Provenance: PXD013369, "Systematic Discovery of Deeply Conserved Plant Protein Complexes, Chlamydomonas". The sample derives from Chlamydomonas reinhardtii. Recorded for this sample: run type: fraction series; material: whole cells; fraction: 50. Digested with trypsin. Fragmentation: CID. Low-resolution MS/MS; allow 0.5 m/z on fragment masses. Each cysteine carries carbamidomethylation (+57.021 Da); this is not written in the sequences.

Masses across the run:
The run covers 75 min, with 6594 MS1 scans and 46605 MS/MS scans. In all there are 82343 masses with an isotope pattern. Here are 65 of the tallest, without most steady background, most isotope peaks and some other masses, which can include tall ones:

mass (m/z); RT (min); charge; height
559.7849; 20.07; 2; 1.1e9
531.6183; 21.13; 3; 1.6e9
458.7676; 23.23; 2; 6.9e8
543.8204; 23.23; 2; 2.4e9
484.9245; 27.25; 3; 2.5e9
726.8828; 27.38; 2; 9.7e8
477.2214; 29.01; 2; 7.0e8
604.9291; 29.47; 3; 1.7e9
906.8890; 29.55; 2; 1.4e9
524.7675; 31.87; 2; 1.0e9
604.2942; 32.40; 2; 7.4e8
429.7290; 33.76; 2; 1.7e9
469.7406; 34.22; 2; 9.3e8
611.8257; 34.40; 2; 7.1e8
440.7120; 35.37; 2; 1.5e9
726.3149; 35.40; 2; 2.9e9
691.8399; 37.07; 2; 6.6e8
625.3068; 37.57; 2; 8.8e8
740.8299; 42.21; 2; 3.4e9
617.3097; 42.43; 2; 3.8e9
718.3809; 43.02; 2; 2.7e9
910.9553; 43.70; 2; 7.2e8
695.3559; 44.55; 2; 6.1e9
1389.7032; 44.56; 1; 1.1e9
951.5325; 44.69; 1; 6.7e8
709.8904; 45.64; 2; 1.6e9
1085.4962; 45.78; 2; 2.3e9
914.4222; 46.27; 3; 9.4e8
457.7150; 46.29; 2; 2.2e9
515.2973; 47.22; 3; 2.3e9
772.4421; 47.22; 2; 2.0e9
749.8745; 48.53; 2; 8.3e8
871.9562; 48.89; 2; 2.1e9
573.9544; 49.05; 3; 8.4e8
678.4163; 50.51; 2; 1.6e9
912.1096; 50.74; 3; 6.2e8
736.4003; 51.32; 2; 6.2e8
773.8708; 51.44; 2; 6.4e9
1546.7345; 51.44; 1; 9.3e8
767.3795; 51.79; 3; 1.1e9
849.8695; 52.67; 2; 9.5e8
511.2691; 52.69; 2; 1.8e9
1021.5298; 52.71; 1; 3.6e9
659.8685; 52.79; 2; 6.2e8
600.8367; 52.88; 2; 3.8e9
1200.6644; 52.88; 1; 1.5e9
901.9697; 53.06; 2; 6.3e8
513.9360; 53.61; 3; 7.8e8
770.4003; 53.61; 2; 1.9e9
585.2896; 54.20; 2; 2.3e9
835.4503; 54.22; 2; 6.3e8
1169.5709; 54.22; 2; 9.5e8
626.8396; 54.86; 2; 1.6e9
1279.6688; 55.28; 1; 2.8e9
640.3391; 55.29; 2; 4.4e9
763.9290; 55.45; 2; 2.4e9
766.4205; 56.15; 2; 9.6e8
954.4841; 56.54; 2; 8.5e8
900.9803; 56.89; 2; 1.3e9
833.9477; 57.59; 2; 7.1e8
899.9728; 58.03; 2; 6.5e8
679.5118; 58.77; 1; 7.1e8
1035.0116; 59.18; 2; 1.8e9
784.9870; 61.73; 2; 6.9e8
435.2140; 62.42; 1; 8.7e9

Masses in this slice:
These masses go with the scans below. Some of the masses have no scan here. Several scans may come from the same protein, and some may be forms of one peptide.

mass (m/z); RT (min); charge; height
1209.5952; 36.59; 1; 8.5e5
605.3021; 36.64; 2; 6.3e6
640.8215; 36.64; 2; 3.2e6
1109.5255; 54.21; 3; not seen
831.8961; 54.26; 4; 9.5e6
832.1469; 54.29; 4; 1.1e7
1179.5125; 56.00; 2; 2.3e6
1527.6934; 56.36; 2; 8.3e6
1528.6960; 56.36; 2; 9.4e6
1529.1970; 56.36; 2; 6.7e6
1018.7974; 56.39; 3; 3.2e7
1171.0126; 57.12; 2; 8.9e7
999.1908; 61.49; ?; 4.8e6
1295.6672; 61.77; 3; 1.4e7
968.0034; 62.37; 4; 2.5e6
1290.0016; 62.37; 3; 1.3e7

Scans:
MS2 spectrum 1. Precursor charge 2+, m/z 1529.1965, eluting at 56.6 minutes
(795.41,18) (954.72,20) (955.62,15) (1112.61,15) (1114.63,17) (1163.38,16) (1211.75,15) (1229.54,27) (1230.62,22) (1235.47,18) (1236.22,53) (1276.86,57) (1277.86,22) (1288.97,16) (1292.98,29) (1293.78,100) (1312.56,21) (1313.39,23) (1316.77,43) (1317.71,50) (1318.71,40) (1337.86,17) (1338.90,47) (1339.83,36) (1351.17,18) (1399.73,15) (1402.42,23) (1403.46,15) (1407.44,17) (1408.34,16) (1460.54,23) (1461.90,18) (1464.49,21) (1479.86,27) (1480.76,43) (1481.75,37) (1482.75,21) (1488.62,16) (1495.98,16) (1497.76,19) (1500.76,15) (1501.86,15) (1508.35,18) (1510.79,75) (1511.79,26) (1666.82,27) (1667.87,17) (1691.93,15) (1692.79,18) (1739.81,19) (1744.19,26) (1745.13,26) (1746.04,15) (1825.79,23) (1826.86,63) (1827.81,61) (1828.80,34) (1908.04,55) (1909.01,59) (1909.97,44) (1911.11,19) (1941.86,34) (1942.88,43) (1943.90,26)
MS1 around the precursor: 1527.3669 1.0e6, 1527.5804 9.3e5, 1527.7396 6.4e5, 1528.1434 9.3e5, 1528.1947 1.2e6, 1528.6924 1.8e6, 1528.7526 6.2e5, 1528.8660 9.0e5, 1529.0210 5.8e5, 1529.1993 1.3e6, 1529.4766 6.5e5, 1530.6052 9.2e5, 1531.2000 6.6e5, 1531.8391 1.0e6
Putative peptide: EIIDDKVTAEDCWYGFEQEYTMLAK isolated at M+3, probability 60%; EIIDDKVTAEDCWYGFEQ[Deamidated]EYTMLAK isolated at M+2, probability 30%
The 1 Da shift has two readings: isotope or deamidation.
Source protein: Glutamine synthetase, chloroplastic (GLN2, Q42689)
Peak assignments for the leading candidate: b7-H2O (795.41), y9 (1112.61), b10 (1114.63), b11-H2O (1211.75), b11 (1229.54), b11 13C (1230.62), y20(2+) (1235.47), y21(2+) (1292.98), y11 (1316.77), y12 (1479.86), y14 (1825.79)

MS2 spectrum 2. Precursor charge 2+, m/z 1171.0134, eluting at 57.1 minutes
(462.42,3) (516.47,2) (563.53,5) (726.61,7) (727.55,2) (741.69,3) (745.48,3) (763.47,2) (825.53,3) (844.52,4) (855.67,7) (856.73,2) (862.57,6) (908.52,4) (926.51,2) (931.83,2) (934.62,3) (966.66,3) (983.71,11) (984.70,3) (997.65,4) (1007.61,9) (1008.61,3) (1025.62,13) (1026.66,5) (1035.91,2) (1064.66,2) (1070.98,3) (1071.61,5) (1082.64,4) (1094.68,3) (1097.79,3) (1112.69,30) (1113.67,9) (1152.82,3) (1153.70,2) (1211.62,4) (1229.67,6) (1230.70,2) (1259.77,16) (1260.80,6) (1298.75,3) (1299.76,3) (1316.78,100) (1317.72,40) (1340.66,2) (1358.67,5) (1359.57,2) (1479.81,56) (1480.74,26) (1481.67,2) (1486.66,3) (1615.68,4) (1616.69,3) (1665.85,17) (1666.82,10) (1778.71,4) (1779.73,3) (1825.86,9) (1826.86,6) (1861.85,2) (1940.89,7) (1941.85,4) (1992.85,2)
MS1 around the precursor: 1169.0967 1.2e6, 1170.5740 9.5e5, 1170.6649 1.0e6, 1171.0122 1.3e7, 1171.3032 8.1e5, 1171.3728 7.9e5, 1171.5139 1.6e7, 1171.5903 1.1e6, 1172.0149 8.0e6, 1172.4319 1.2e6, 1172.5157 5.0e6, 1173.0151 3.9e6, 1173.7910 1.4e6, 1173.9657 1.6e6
Putative peptide: VTAEDCWYGFEQEYTMLAK, probability 99%
Source protein: Glutamine synthetase, chloroplastic (GLN2, Q42689)
Peak assignments: y4 (462.42), b5 (516.47), y5 (563.53), y6 (726.61), y6 13C (727.55), b7-H2O (844.52), y7 (855.67), y7 13C (856.73), b7 (862.57), y8-NH3 (966.66), y8 (983.71), y8 13C (984.70), a8 (997.65), b8-H2O (1007.61), b8-H2O 13C (1008.61), b8 (1025.62), b8 13C (1026.66), b9-H2O (1064.66), b9 (1082.64), y9-H2O (1094.68), y9 (1112.69), y9 13C (1113.67), b10-H2O (1211.62), b10 (1229.67), b10 13C (1230.70), y10 (1259.77), y10 13C (1260.80), y11-H2O (1298.75), y11-NH3 (1299.76), y11 (1316.78), y11 13C (1317.72), b11-H2O (1340.66), b11 (1358.67), b11 13C (1359.57), y12 (1479.81), y12 13C (1480.74), b12 (1486.66), b13 (1615.68), b13 13C (1616.69), y13 (1665.85), y13 13C (1666.82), b14 (1778.71), b14 13C (1779.73), y14 (1825.86), y14 13C (1826.86), b15-H2O (1861.85), y15 (1940.89), y15 13C (1941.85), b16-H2O (1992.85)

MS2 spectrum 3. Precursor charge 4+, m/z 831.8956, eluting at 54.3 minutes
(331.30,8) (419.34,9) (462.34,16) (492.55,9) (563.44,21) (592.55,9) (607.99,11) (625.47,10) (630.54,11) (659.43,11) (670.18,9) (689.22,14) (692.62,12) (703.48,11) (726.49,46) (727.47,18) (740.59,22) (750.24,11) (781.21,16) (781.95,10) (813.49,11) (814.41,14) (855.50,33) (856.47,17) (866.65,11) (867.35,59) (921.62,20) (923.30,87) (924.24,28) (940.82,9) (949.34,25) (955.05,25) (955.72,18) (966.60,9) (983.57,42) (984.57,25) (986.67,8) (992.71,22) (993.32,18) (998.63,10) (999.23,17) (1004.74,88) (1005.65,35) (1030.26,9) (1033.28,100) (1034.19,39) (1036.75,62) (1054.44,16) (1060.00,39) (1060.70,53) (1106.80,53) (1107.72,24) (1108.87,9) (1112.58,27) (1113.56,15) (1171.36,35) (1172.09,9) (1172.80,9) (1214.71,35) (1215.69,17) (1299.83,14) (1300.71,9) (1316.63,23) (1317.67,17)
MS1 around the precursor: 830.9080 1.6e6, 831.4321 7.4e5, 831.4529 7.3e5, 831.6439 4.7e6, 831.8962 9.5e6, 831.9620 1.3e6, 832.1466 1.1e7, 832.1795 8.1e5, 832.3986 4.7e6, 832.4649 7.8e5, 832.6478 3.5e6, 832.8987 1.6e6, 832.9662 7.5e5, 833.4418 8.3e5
Putative peptide: LREIIDDKVTAEDCWYGFEQEYTMLAK isolated at M+1, probability 95%
Source protein: Glutamine synthetase, chloroplastic (GLN2, Q42689)
Peak assignments: y3 (331.30), y4 (462.34), b8(2+) or y8(2+) (492.55), y5 (563.44), b10(2+) (592.55), b5 (625.47), y10(2+) (630.54), b12(2+) (692.62), y6 (726.49), y6 13C (727.47), b6 or y12(2+) (740.59), b13(2+) (750.24), y7 or b7 (855.50), b15(2+) (923.30), b8-NH3 or y8-NH3 (966.60), y8 (983.57), y8 13C (984.57), b16(2+) (1004.74), b17(2+) (1033.28), b26(3+) (1060.00), b18(2+) (1106.80), y9 (1112.58), y9 13C (1113.56), b19(2+) or y19(2+) (1171.36), b21(2+) (1299.83), y11 (1316.63), y11 13C (1317.67)

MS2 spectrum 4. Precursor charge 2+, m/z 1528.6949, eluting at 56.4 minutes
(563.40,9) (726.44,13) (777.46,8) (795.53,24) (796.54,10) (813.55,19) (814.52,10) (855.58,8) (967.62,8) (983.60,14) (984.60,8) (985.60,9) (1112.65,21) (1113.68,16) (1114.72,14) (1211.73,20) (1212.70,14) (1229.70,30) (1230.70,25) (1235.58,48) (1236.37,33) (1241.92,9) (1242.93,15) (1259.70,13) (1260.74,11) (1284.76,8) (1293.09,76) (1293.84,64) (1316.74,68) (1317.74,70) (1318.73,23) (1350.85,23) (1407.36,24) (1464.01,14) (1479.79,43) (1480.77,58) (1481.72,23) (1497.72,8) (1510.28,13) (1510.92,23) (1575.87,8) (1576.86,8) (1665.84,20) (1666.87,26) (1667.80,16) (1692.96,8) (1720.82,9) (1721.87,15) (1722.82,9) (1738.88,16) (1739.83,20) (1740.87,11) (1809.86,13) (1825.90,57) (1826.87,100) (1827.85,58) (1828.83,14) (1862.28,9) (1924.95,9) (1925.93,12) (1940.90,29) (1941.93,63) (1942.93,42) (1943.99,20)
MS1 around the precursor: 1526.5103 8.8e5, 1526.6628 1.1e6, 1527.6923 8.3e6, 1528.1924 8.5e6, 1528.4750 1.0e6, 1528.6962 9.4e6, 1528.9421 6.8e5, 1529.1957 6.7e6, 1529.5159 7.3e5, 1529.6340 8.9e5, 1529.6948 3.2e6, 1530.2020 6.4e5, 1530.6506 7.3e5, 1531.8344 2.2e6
Putative peptide: EIIDDKVTAEDCWYGFEQEYTMLAK isolated at M+2, probability 90%; EIIDDKVTAEDCWYGFEQ[Deamidated]EYTMLAK isolated at M+1, probability 10%
The 1 Da shift has two readings: isotope or deamidation.
Source protein: Glutamine synthetase, chloroplastic (GLN2, Q42689)
Peak assignments for the leading candidate: y5 (563.40), y6 (726.44), b7-H2O (795.53), b7 (813.55), b7 13C (814.52), y7 (855.58), b9-H2O (967.62), y8 (983.60), y8 13C (984.60), b9 (985.60), y9 (1112.65), y9 13C (1113.68), b11-H2O (1211.73), b11 (1229.70), b11 13C (1230.70), y10 (1259.70), y10 13C (1260.74), y11 (1316.74), y11 13C (1317.74), y12 (1479.79), b13 (1575.87), b13 13C (1576.86), y13 (1665.84), y13 13C (1666.87), b14-H2O (1720.82), b14-NH3 (1721.87), b14-NH3 13C (1722.82), b14 (1738.88), b14 13C (1739.83), y14 (1825.90), b16-H2O (1924.95), b16-NH3 (1925.93), y15 (1940.90)

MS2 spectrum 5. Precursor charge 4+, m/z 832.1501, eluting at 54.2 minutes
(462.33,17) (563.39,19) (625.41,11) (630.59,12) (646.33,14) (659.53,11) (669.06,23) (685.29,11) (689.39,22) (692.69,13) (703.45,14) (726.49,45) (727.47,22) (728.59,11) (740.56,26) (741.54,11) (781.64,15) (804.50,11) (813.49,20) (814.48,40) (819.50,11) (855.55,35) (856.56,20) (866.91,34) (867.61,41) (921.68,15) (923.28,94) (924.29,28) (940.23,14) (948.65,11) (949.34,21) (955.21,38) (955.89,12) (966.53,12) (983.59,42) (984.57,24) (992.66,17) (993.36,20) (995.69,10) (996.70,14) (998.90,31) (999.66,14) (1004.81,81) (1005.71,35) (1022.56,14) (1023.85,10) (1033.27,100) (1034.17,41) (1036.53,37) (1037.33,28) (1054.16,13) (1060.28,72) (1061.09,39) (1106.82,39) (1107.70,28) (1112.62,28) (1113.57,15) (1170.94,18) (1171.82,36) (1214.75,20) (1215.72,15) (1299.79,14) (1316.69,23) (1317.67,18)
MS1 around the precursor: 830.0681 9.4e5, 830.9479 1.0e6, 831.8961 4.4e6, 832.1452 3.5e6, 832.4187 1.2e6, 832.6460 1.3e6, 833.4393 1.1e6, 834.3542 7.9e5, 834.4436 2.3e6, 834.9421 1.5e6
Putative peptide: LREIIDDKVTAEDCWYGFEQEYTMLAK isolated at M+2, probability 95%
Source protein: Glutamine synthetase, chloroplastic (GLN2, Q42689)
Peak assignments: y4 (462.33), y5 (563.39), b5 (625.41), y10(2+) (630.59), b12(2+) (692.69), y6 (726.49), y6 13C (727.47), b6 (740.56), b6 13C (741.54), y7 or b7 (855.55), b21(3+) (866.91), b15(2+) (923.28), b23(3+) (955.21), y8-NH3 or b8-NH3 (966.53), y8 (983.59), y8 13C (984.57), b16-H2O(2+) (995.69), b24(3+) (998.90), b16(2+) (1004.81), b17(2+) (1033.27), b25(3+) (1036.53), b26(3+) (1060.28), b18(2+) (1106.82), y9 (1112.62), y9 13C (1113.57), b21(2+) (1299.79), y11 (1316.69), y11 13C (1317.67)

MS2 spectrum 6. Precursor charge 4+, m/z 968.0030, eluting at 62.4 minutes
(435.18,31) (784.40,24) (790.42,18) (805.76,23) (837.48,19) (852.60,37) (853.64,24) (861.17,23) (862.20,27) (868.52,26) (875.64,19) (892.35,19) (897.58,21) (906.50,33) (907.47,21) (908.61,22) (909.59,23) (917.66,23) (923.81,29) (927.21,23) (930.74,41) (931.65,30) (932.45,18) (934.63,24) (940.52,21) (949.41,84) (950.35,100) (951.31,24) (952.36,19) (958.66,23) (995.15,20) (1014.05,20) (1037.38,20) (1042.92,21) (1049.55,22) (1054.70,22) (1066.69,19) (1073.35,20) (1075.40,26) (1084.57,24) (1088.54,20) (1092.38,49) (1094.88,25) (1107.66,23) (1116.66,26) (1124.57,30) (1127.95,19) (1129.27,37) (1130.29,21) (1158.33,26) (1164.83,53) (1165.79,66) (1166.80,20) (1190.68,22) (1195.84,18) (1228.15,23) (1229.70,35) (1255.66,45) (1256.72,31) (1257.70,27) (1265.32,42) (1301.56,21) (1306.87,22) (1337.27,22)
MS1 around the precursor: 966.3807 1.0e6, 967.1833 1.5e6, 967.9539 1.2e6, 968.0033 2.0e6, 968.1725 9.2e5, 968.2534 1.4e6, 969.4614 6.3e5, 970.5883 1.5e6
Putative peptide: AGLVISGINAEVMPGQWEYQIGPVGPLALGDEVMLSR isolated at M+2, probability 60%
Source protein: Glutamine synthetase, chloroplastic (GLN2, Q42689), if the peptide is right
Peak assignments: a10 (868.52), y8 (906.50), y8 13C (907.47), b12-NH3 (1107.66), b12 (1124.57), b21(2+) (1129.27), y21(2+) (1165.79), y22(2+) (1229.70), b13 or b24(2+) (1255.66), y24(2+) (1306.87)

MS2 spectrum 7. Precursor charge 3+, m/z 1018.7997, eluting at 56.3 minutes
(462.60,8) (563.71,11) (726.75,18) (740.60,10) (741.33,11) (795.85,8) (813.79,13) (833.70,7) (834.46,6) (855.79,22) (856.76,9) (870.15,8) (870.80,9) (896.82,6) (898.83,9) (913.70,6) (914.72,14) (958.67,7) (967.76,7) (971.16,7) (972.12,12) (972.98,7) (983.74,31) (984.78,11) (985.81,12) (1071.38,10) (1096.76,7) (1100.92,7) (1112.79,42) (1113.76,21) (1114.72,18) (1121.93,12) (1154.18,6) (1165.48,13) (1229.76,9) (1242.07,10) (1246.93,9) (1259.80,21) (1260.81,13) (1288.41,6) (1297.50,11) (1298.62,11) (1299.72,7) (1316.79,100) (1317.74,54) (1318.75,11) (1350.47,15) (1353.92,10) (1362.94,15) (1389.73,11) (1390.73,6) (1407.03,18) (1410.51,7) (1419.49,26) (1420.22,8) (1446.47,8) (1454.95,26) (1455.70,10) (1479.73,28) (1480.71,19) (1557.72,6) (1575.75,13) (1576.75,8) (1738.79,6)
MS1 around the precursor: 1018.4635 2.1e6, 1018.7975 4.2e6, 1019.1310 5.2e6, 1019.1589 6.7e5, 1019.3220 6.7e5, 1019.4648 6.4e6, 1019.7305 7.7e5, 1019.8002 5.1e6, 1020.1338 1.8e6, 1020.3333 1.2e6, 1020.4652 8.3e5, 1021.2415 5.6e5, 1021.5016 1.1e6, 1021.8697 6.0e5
Compared with scan 2, this peptide measures about 713.37 Da heavier. The peaks in common include that scan's y5, y6, y7, y8, y9, y10, y11 and y12. Moved by the same mass: scan 2's b5 to 1229.76 (b11 here), b7 to 1575.75 (b13 here), b8 to 1738.79 (b14 here).
Putative peptide: EIIDDKVTAEDCWYGFEQEYTMLAK, probability 99%
Source protein: Glutamine synthetase, chloroplastic (GLN2, Q42689)
Peak assignments: y4 (462.60), y5 (563.71), y6 (726.75), y12(2+) (740.60), b7-H2O (795.85), b7 (813.79), y13(2+) (833.70), y7 (855.79), y7 13C (856.76), b14(2+) (870.15), b8-H2O (896.82), b15(2+) (898.83), y14(2+) (913.70), b8 (914.72), b9-H2O (967.76), y15(2+) (971.16), b16(2+) (972.12), y8 (983.74), y8 13C (984.78), b9 (985.81), y17(2+) (1071.38), b10-H2O (1096.76), b18(2+) (1100.92), y9 (1112.79), y9 13C (1113.76), y18(2+) (1121.93), b19(2+) (1165.48), b11 (1229.76), b20(2+) (1246.93), y10 (1259.80), y10 13C (1260.81), b21-H2O(2+) (1288.41), b21(2+) (1297.50), y11 (1316.79), y11 13C (1317.74), y22(2+) (1350.47), b22-H2O(2+) (1353.92), b22(2+) (1362.94), b12 (1389.73), b12 13C (1390.73), y23(2+) (1407.03), b23-H2O(2+) (1410.51), b23(2+) (1419.49), y12 (1479.73), y12 13C (1480.71), b13 (1575.75), b13 13C (1576.75), b14 (1738.79)

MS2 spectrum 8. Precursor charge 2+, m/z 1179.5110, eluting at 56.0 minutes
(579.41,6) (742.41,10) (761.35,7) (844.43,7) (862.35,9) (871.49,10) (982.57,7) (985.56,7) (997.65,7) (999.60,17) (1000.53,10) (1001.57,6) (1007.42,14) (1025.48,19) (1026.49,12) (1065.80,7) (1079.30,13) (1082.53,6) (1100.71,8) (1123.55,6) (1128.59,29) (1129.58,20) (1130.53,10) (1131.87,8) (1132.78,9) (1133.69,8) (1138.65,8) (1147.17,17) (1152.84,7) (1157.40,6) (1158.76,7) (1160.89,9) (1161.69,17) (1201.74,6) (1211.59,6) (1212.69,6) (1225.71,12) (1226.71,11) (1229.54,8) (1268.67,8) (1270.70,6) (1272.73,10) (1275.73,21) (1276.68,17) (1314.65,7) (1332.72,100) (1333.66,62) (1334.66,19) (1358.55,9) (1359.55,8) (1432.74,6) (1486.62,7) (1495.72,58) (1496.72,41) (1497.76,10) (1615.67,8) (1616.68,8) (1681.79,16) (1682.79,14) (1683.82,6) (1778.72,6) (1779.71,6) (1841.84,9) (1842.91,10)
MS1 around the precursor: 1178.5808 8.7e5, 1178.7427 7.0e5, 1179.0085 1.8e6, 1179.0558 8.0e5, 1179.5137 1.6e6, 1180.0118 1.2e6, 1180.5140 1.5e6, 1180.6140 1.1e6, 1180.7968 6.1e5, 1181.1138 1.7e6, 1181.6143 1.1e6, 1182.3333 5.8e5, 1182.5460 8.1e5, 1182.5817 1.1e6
Putative peptide: VTAEDCWYGFEQEYTM[Oxidation]LAK isolated at M+1, probability 99%
Source protein: Glutamine synthetase, chloroplastic (GLN2, Q42689)
Peak assignments: y5 (579.41), y6 (742.41), b7-H2O (844.43), b7 (862.35), y7 (871.49), y8-NH3 (982.57), y8 (999.60), y8 13C (1000.53), b8-H2O (1007.42), b8 (1025.48), b8 13C (1026.49), y17(2+) (1079.30), b9 (1082.53), y9 (1128.59), b10-H2O (1211.59), b10-H2O 13C (1212.69), b10 (1229.54), y10 (1275.73), y10 13C (1276.68), y11-H2O (1314.65), y11 (1332.72), y11 13C (1333.66), b11 (1358.55), b11 13C (1359.55), b12 (1486.62), y12 (1495.72), y12 13C (1496.72), b13 (1615.67), b13 13C (1616.68), y13 (1681.79), y13 13C (1682.79), b14 (1778.72), b14 13C (1779.71), y14 (1841.84), y14 13C (1842.91)

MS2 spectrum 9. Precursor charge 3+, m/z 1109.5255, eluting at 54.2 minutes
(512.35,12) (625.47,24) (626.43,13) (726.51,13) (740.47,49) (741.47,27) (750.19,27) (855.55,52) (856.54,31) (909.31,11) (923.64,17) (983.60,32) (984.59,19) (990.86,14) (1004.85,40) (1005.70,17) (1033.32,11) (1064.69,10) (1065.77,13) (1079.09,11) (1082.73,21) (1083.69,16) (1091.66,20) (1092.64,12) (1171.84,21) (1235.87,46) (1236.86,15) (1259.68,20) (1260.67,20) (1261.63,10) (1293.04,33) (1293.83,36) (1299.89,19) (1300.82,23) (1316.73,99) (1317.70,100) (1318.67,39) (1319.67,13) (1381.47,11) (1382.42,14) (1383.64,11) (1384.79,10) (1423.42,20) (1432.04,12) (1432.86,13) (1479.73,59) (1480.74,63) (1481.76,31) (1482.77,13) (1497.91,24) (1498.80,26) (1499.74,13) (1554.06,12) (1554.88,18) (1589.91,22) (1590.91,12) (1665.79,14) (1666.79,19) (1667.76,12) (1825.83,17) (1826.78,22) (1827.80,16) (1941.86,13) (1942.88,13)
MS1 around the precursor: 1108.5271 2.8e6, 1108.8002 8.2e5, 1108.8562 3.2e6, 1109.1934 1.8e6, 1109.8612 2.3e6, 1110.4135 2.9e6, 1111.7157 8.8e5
Putative peptide: LREIIDDKVTAEDCWYGFEQ[Deamidated]EYTMLAK isolated at M+2, probability 90%
Source protein: Glutamine synthetase, chloroplastic (GLN2, Q42689)
Peak assignments: b4 (512.35), b5 (625.47), b5 13C (626.43), y6 (726.51), b6 (740.47), b6 13C (741.47), b13(2+) (750.19), b7 or y7 (855.55), b8 (983.60), y8 (984.59), b16(2+) (1004.85), b17(2+) (1033.32), b9-H2O (1064.69), b9 (1082.73), b9 13C (1083.69), y19(2+) (1171.84), b20(2+) or y20(2+) (1235.87), y10 (1260.67), y10 13C (1261.63), y21(2+) (1293.04), y11 (1317.70), y11 13C (1318.67), b23-H2O(2+) (1423.42), y12 (1480.74), y12 13C (1481.76), b24(2+) (1497.91), b13 (1498.80), b13 13C (1499.74), b26(2+) (1589.91), y13 (1666.79), y13 13C (1667.76), y14 (1826.78), y14 13C (1827.80), y15 (1941.86), y15 13C (1942.88)

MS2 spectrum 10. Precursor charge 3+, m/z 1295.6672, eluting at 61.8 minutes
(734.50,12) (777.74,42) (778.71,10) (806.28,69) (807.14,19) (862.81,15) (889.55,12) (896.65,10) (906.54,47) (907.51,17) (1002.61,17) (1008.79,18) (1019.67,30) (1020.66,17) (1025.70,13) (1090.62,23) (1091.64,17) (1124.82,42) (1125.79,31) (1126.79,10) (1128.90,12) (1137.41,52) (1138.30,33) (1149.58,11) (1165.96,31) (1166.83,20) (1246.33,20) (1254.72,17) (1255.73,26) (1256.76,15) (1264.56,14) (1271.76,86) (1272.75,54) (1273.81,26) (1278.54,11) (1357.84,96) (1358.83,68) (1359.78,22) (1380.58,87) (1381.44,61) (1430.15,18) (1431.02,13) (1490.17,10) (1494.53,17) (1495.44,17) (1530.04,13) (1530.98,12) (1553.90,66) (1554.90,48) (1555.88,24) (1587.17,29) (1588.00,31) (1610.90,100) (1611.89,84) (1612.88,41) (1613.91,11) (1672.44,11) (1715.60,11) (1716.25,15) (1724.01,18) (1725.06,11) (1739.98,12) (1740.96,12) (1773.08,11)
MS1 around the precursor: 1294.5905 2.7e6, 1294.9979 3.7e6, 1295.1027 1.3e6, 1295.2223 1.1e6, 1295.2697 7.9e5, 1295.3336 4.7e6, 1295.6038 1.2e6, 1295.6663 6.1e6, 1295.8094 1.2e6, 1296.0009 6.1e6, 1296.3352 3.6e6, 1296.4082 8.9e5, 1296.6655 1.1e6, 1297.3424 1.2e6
Putative peptide: AGLVISGINAEVM[Oxidation]PGQWEYQIGPVGPLALGDEVMLSR isolated at M+2, probability 55%; AGLVISGINAEVM[Oxidation]PGQWEYQ[Deamidated]IGPVGPLALGDEVMLSR isolated at M+1, probability 15%; AGLVISGINAEVM[Oxidation]PGQ[Deamidated]WEYQIGPVGPLALGDEVMLSR isolated at M+1, probability 15%
The 1 Da shift has two readings: isotope or deamidation.
Source protein: Glutamine synthetase, chloroplastic (GLN2, Q42689)
Peak assignments for the leading candidate: y6 (734.50), y15(2+) or b16(2+) (777.74), y16(2+) (806.28), y17(2+) (862.81), b10 (896.65), y8 (906.54), y8 13C (907.51), y9-NH3 (1002.61), y9 (1019.67), y9 13C (1020.66), b11 (1025.70), y10 (1090.62), y10 13C (1091.64), b12 (1124.82), b12 13C (1125.79), b21(2+) (1137.41), y21(2+) or b22(2+) (1165.96), b13-NH3 or b24-H2O(2+) (1254.72), b13 (1271.76), b13 13C (1272.75), y13 (1357.84), y13 13C (1358.83), y25(2+) (1380.58), y26(2+) (1430.15), y27(2+) (1494.53), y28(2+) (1530.04), y15 or b16 (1553.90), y29(2+) (1587.17), y16 (1610.90), y16 13C (1611.89), y32(2+) (1715.60), y17 (1724.01), y17 13C (1725.06), b17 (1739.98), b17 13C (1740.96)

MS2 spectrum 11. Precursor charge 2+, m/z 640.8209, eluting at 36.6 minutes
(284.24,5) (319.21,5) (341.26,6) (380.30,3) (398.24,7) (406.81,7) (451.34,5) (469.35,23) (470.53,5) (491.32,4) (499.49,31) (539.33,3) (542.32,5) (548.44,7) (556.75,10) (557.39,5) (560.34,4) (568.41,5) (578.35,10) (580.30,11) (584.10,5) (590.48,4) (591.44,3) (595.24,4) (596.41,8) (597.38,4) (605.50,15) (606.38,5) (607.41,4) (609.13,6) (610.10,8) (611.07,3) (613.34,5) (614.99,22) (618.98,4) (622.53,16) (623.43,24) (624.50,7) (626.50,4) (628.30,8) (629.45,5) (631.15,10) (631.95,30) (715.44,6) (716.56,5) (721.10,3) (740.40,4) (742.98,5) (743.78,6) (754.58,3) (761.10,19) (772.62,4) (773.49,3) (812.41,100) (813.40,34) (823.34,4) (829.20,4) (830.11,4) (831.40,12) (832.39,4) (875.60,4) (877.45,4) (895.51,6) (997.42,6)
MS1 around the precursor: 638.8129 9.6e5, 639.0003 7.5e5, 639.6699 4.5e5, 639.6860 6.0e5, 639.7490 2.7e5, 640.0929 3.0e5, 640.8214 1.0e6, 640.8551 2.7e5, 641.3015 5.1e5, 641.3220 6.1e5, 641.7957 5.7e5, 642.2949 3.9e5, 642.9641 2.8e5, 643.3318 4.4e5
Putative peptide: APDGKPHSTNTR, probability 99%
Source protein: Glutamine synthetase, chloroplastic (GLN2, Q42689)
Peak assignments: b3 (284.24), b4 (341.26), b5-H2O (451.34), b5 (469.35), b5 13C (470.53), y4 (491.32), y9(2+) (499.49), y10(2+) (556.75), y5-H2O (560.34), y5 (578.35), y11(2+) (605.50), precursor-H2O(2+) (631.95), y6 (715.44), y7 (812.41), y7 13C (813.40)

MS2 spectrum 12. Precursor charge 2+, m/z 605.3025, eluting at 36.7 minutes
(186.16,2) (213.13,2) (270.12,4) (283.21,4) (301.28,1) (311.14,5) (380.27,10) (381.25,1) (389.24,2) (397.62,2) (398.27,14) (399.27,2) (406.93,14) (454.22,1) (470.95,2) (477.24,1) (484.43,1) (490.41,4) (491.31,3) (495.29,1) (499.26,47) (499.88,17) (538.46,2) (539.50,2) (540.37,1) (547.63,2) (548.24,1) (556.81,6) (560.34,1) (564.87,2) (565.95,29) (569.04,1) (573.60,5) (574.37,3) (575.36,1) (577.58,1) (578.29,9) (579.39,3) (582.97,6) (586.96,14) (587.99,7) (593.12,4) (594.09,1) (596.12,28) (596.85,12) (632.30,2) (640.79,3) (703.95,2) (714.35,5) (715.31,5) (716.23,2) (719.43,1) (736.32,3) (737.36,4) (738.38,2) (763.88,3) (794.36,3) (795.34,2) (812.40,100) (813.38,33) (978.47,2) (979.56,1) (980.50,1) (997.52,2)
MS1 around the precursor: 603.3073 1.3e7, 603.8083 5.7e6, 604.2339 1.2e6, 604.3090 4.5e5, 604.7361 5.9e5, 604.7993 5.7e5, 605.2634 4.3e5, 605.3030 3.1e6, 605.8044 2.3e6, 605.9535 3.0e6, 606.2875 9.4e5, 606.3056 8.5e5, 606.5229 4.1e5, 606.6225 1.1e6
Relative to scan 11, the neutral mass is about 71.04 Da lighter. The two peak together, so the shorter may have broken off the longer in the ion source. The peaks in common include scan 11's y4, y5, y6, y7, y9(2+) and y10(2+). Shifted by that mass: scan 11's b4 to 270.12 (b3 here), b5 to 398.27 (b4 here).
Putative peptide: PDGKPHSTNTR, probability 99%
Source protein: Glutamine synthetase, chloroplastic (GLN2, Q42689)
Peak assignments: b3 (270.12), b4-H2O (380.27), b4 (398.27), b4 13C (399.27), y7(2+) (406.93), y4 (491.31), y9(2+) (499.26), y10(2+) (556.81), y5 (578.29), y5 13C (579.39), precursor-H2O(2+) (596.12), b6 (632.30), y6 (715.31), y6 13C (716.23), y7-H2O (794.36), y7 (812.40), y7 13C (813.38)

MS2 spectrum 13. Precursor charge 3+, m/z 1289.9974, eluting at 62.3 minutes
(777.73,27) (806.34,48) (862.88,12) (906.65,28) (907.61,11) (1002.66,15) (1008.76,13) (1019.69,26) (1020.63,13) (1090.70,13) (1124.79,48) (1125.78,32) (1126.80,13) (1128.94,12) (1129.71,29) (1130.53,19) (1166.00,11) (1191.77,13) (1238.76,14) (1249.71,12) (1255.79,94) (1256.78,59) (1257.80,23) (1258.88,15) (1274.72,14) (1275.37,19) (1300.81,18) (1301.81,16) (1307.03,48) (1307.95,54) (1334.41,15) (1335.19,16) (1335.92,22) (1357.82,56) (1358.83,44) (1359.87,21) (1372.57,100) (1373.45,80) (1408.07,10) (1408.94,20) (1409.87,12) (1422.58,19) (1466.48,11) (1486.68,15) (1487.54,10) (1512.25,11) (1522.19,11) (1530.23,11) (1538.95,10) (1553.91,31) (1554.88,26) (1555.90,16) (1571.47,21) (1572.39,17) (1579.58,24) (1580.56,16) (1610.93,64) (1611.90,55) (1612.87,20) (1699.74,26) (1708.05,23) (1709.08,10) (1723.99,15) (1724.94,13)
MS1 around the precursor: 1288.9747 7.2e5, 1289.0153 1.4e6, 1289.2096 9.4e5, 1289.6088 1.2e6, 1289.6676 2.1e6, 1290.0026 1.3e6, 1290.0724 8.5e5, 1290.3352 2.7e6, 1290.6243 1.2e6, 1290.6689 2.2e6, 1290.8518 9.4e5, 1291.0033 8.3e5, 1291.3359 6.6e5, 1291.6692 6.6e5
Putative peptide: AGLVISGINAEVMPGQ[Deamidated]WEYQIGPVGPLALGDEVMLSR, probability 20%; AGLVISGINAEVMPGQWEYQ[Deamidated]IGPVGPLALGDEVMLSR, probability 15%
The fragments leave the site open.
Source protein: Glutamine synthetase, chloroplastic (GLN2, Q42689), if the peptide is right
Peak assignments for the leading candidate: y15(2+) (777.73), y8 (906.65), y8 13C (907.61), y9 (1019.69), y9 13C (1020.63), y10 (1090.70), b12 (1124.79), b12 13C (1125.78), b21(2+) (1129.71), y21(2+) (1166.00), b13-NH3 (1238.76), b13 (1255.79), b13 13C (1256.78), y12 (1300.81), y12 13C (1301.81), y24(2+) (1307.03), y13 (1357.82), y13 13C (1358.83), y25(2+) (1372.57), y26(2+) (1422.58), b16 (1538.95), y15 (1553.91), y15 13C (1554.88), y29(2+) (1579.58), y16 (1610.93), y16 13C (1611.90), y32(2+) (1708.05), y17 (1723.99)

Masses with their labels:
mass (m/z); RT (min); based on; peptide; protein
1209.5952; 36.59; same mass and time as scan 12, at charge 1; PDGKPHSTNTR; GLN2
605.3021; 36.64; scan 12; PDGKPHSTNTR; GLN2
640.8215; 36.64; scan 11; APDGKPHSTNTR; GLN2
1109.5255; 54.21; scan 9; LREIIDDKVTAEDCWYGFEQ[Deamidated]EYTMLAK isolated at M+2; GLN2
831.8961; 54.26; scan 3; LREIIDDKVTAEDCWYGFEQEYTMLAK isolated at M+1; GLN2
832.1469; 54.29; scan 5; LREIIDDKVTAEDCWYGFEQEYTMLAK isolated at M+2; GLN2
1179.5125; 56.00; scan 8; VTAEDCWYGFEQEYTM[Oxidation]LAK isolated at M+1; GLN2
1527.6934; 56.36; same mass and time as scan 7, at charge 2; EIIDDKVTAEDCWYGFEQEYTMLAK; GLN2
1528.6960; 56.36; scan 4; EIIDDKVTAEDCWYGFEQEYTMLAK isolated at M+2; GLN2
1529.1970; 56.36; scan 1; EIIDDKVTAEDCWYGFEQEYTMLAK isolated at M+3 (uncertain); GLN2
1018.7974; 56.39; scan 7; EIIDDKVTAEDCWYGFEQEYTMLAK; GLN2
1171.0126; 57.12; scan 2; VTAEDCWYGFEQEYTMLAK; GLN2
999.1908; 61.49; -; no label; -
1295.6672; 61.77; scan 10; AGLVISGINAEVM[Oxidation]PGQWEYQIGPVGPLALGDEVMLSR isolated at M+2 (uncertain); GLN2
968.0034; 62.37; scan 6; AGLVISGINAEVMPGQWEYQIGPVGPLALGDEVMLSR isolated at M+2 (uncertain); GLN2, if the peptide is right
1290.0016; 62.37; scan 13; AGLVISGINAEVMPGQ[Deamidated]WEYQIGPVGPLALGDEVMLSR (only a guess); GLN2, if the peptide is right

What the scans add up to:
- Scans 1, 2, 3, 4, 5, 7, 8, 9, 10, 11 and 12: 6 peptides of Glutamine synthetase, chloroplastic (GLN2, Q42689). These scans cover residues 122-133, 136-162 and 207-243 of its 380 residues. Scans 6 and 13 may belong here too.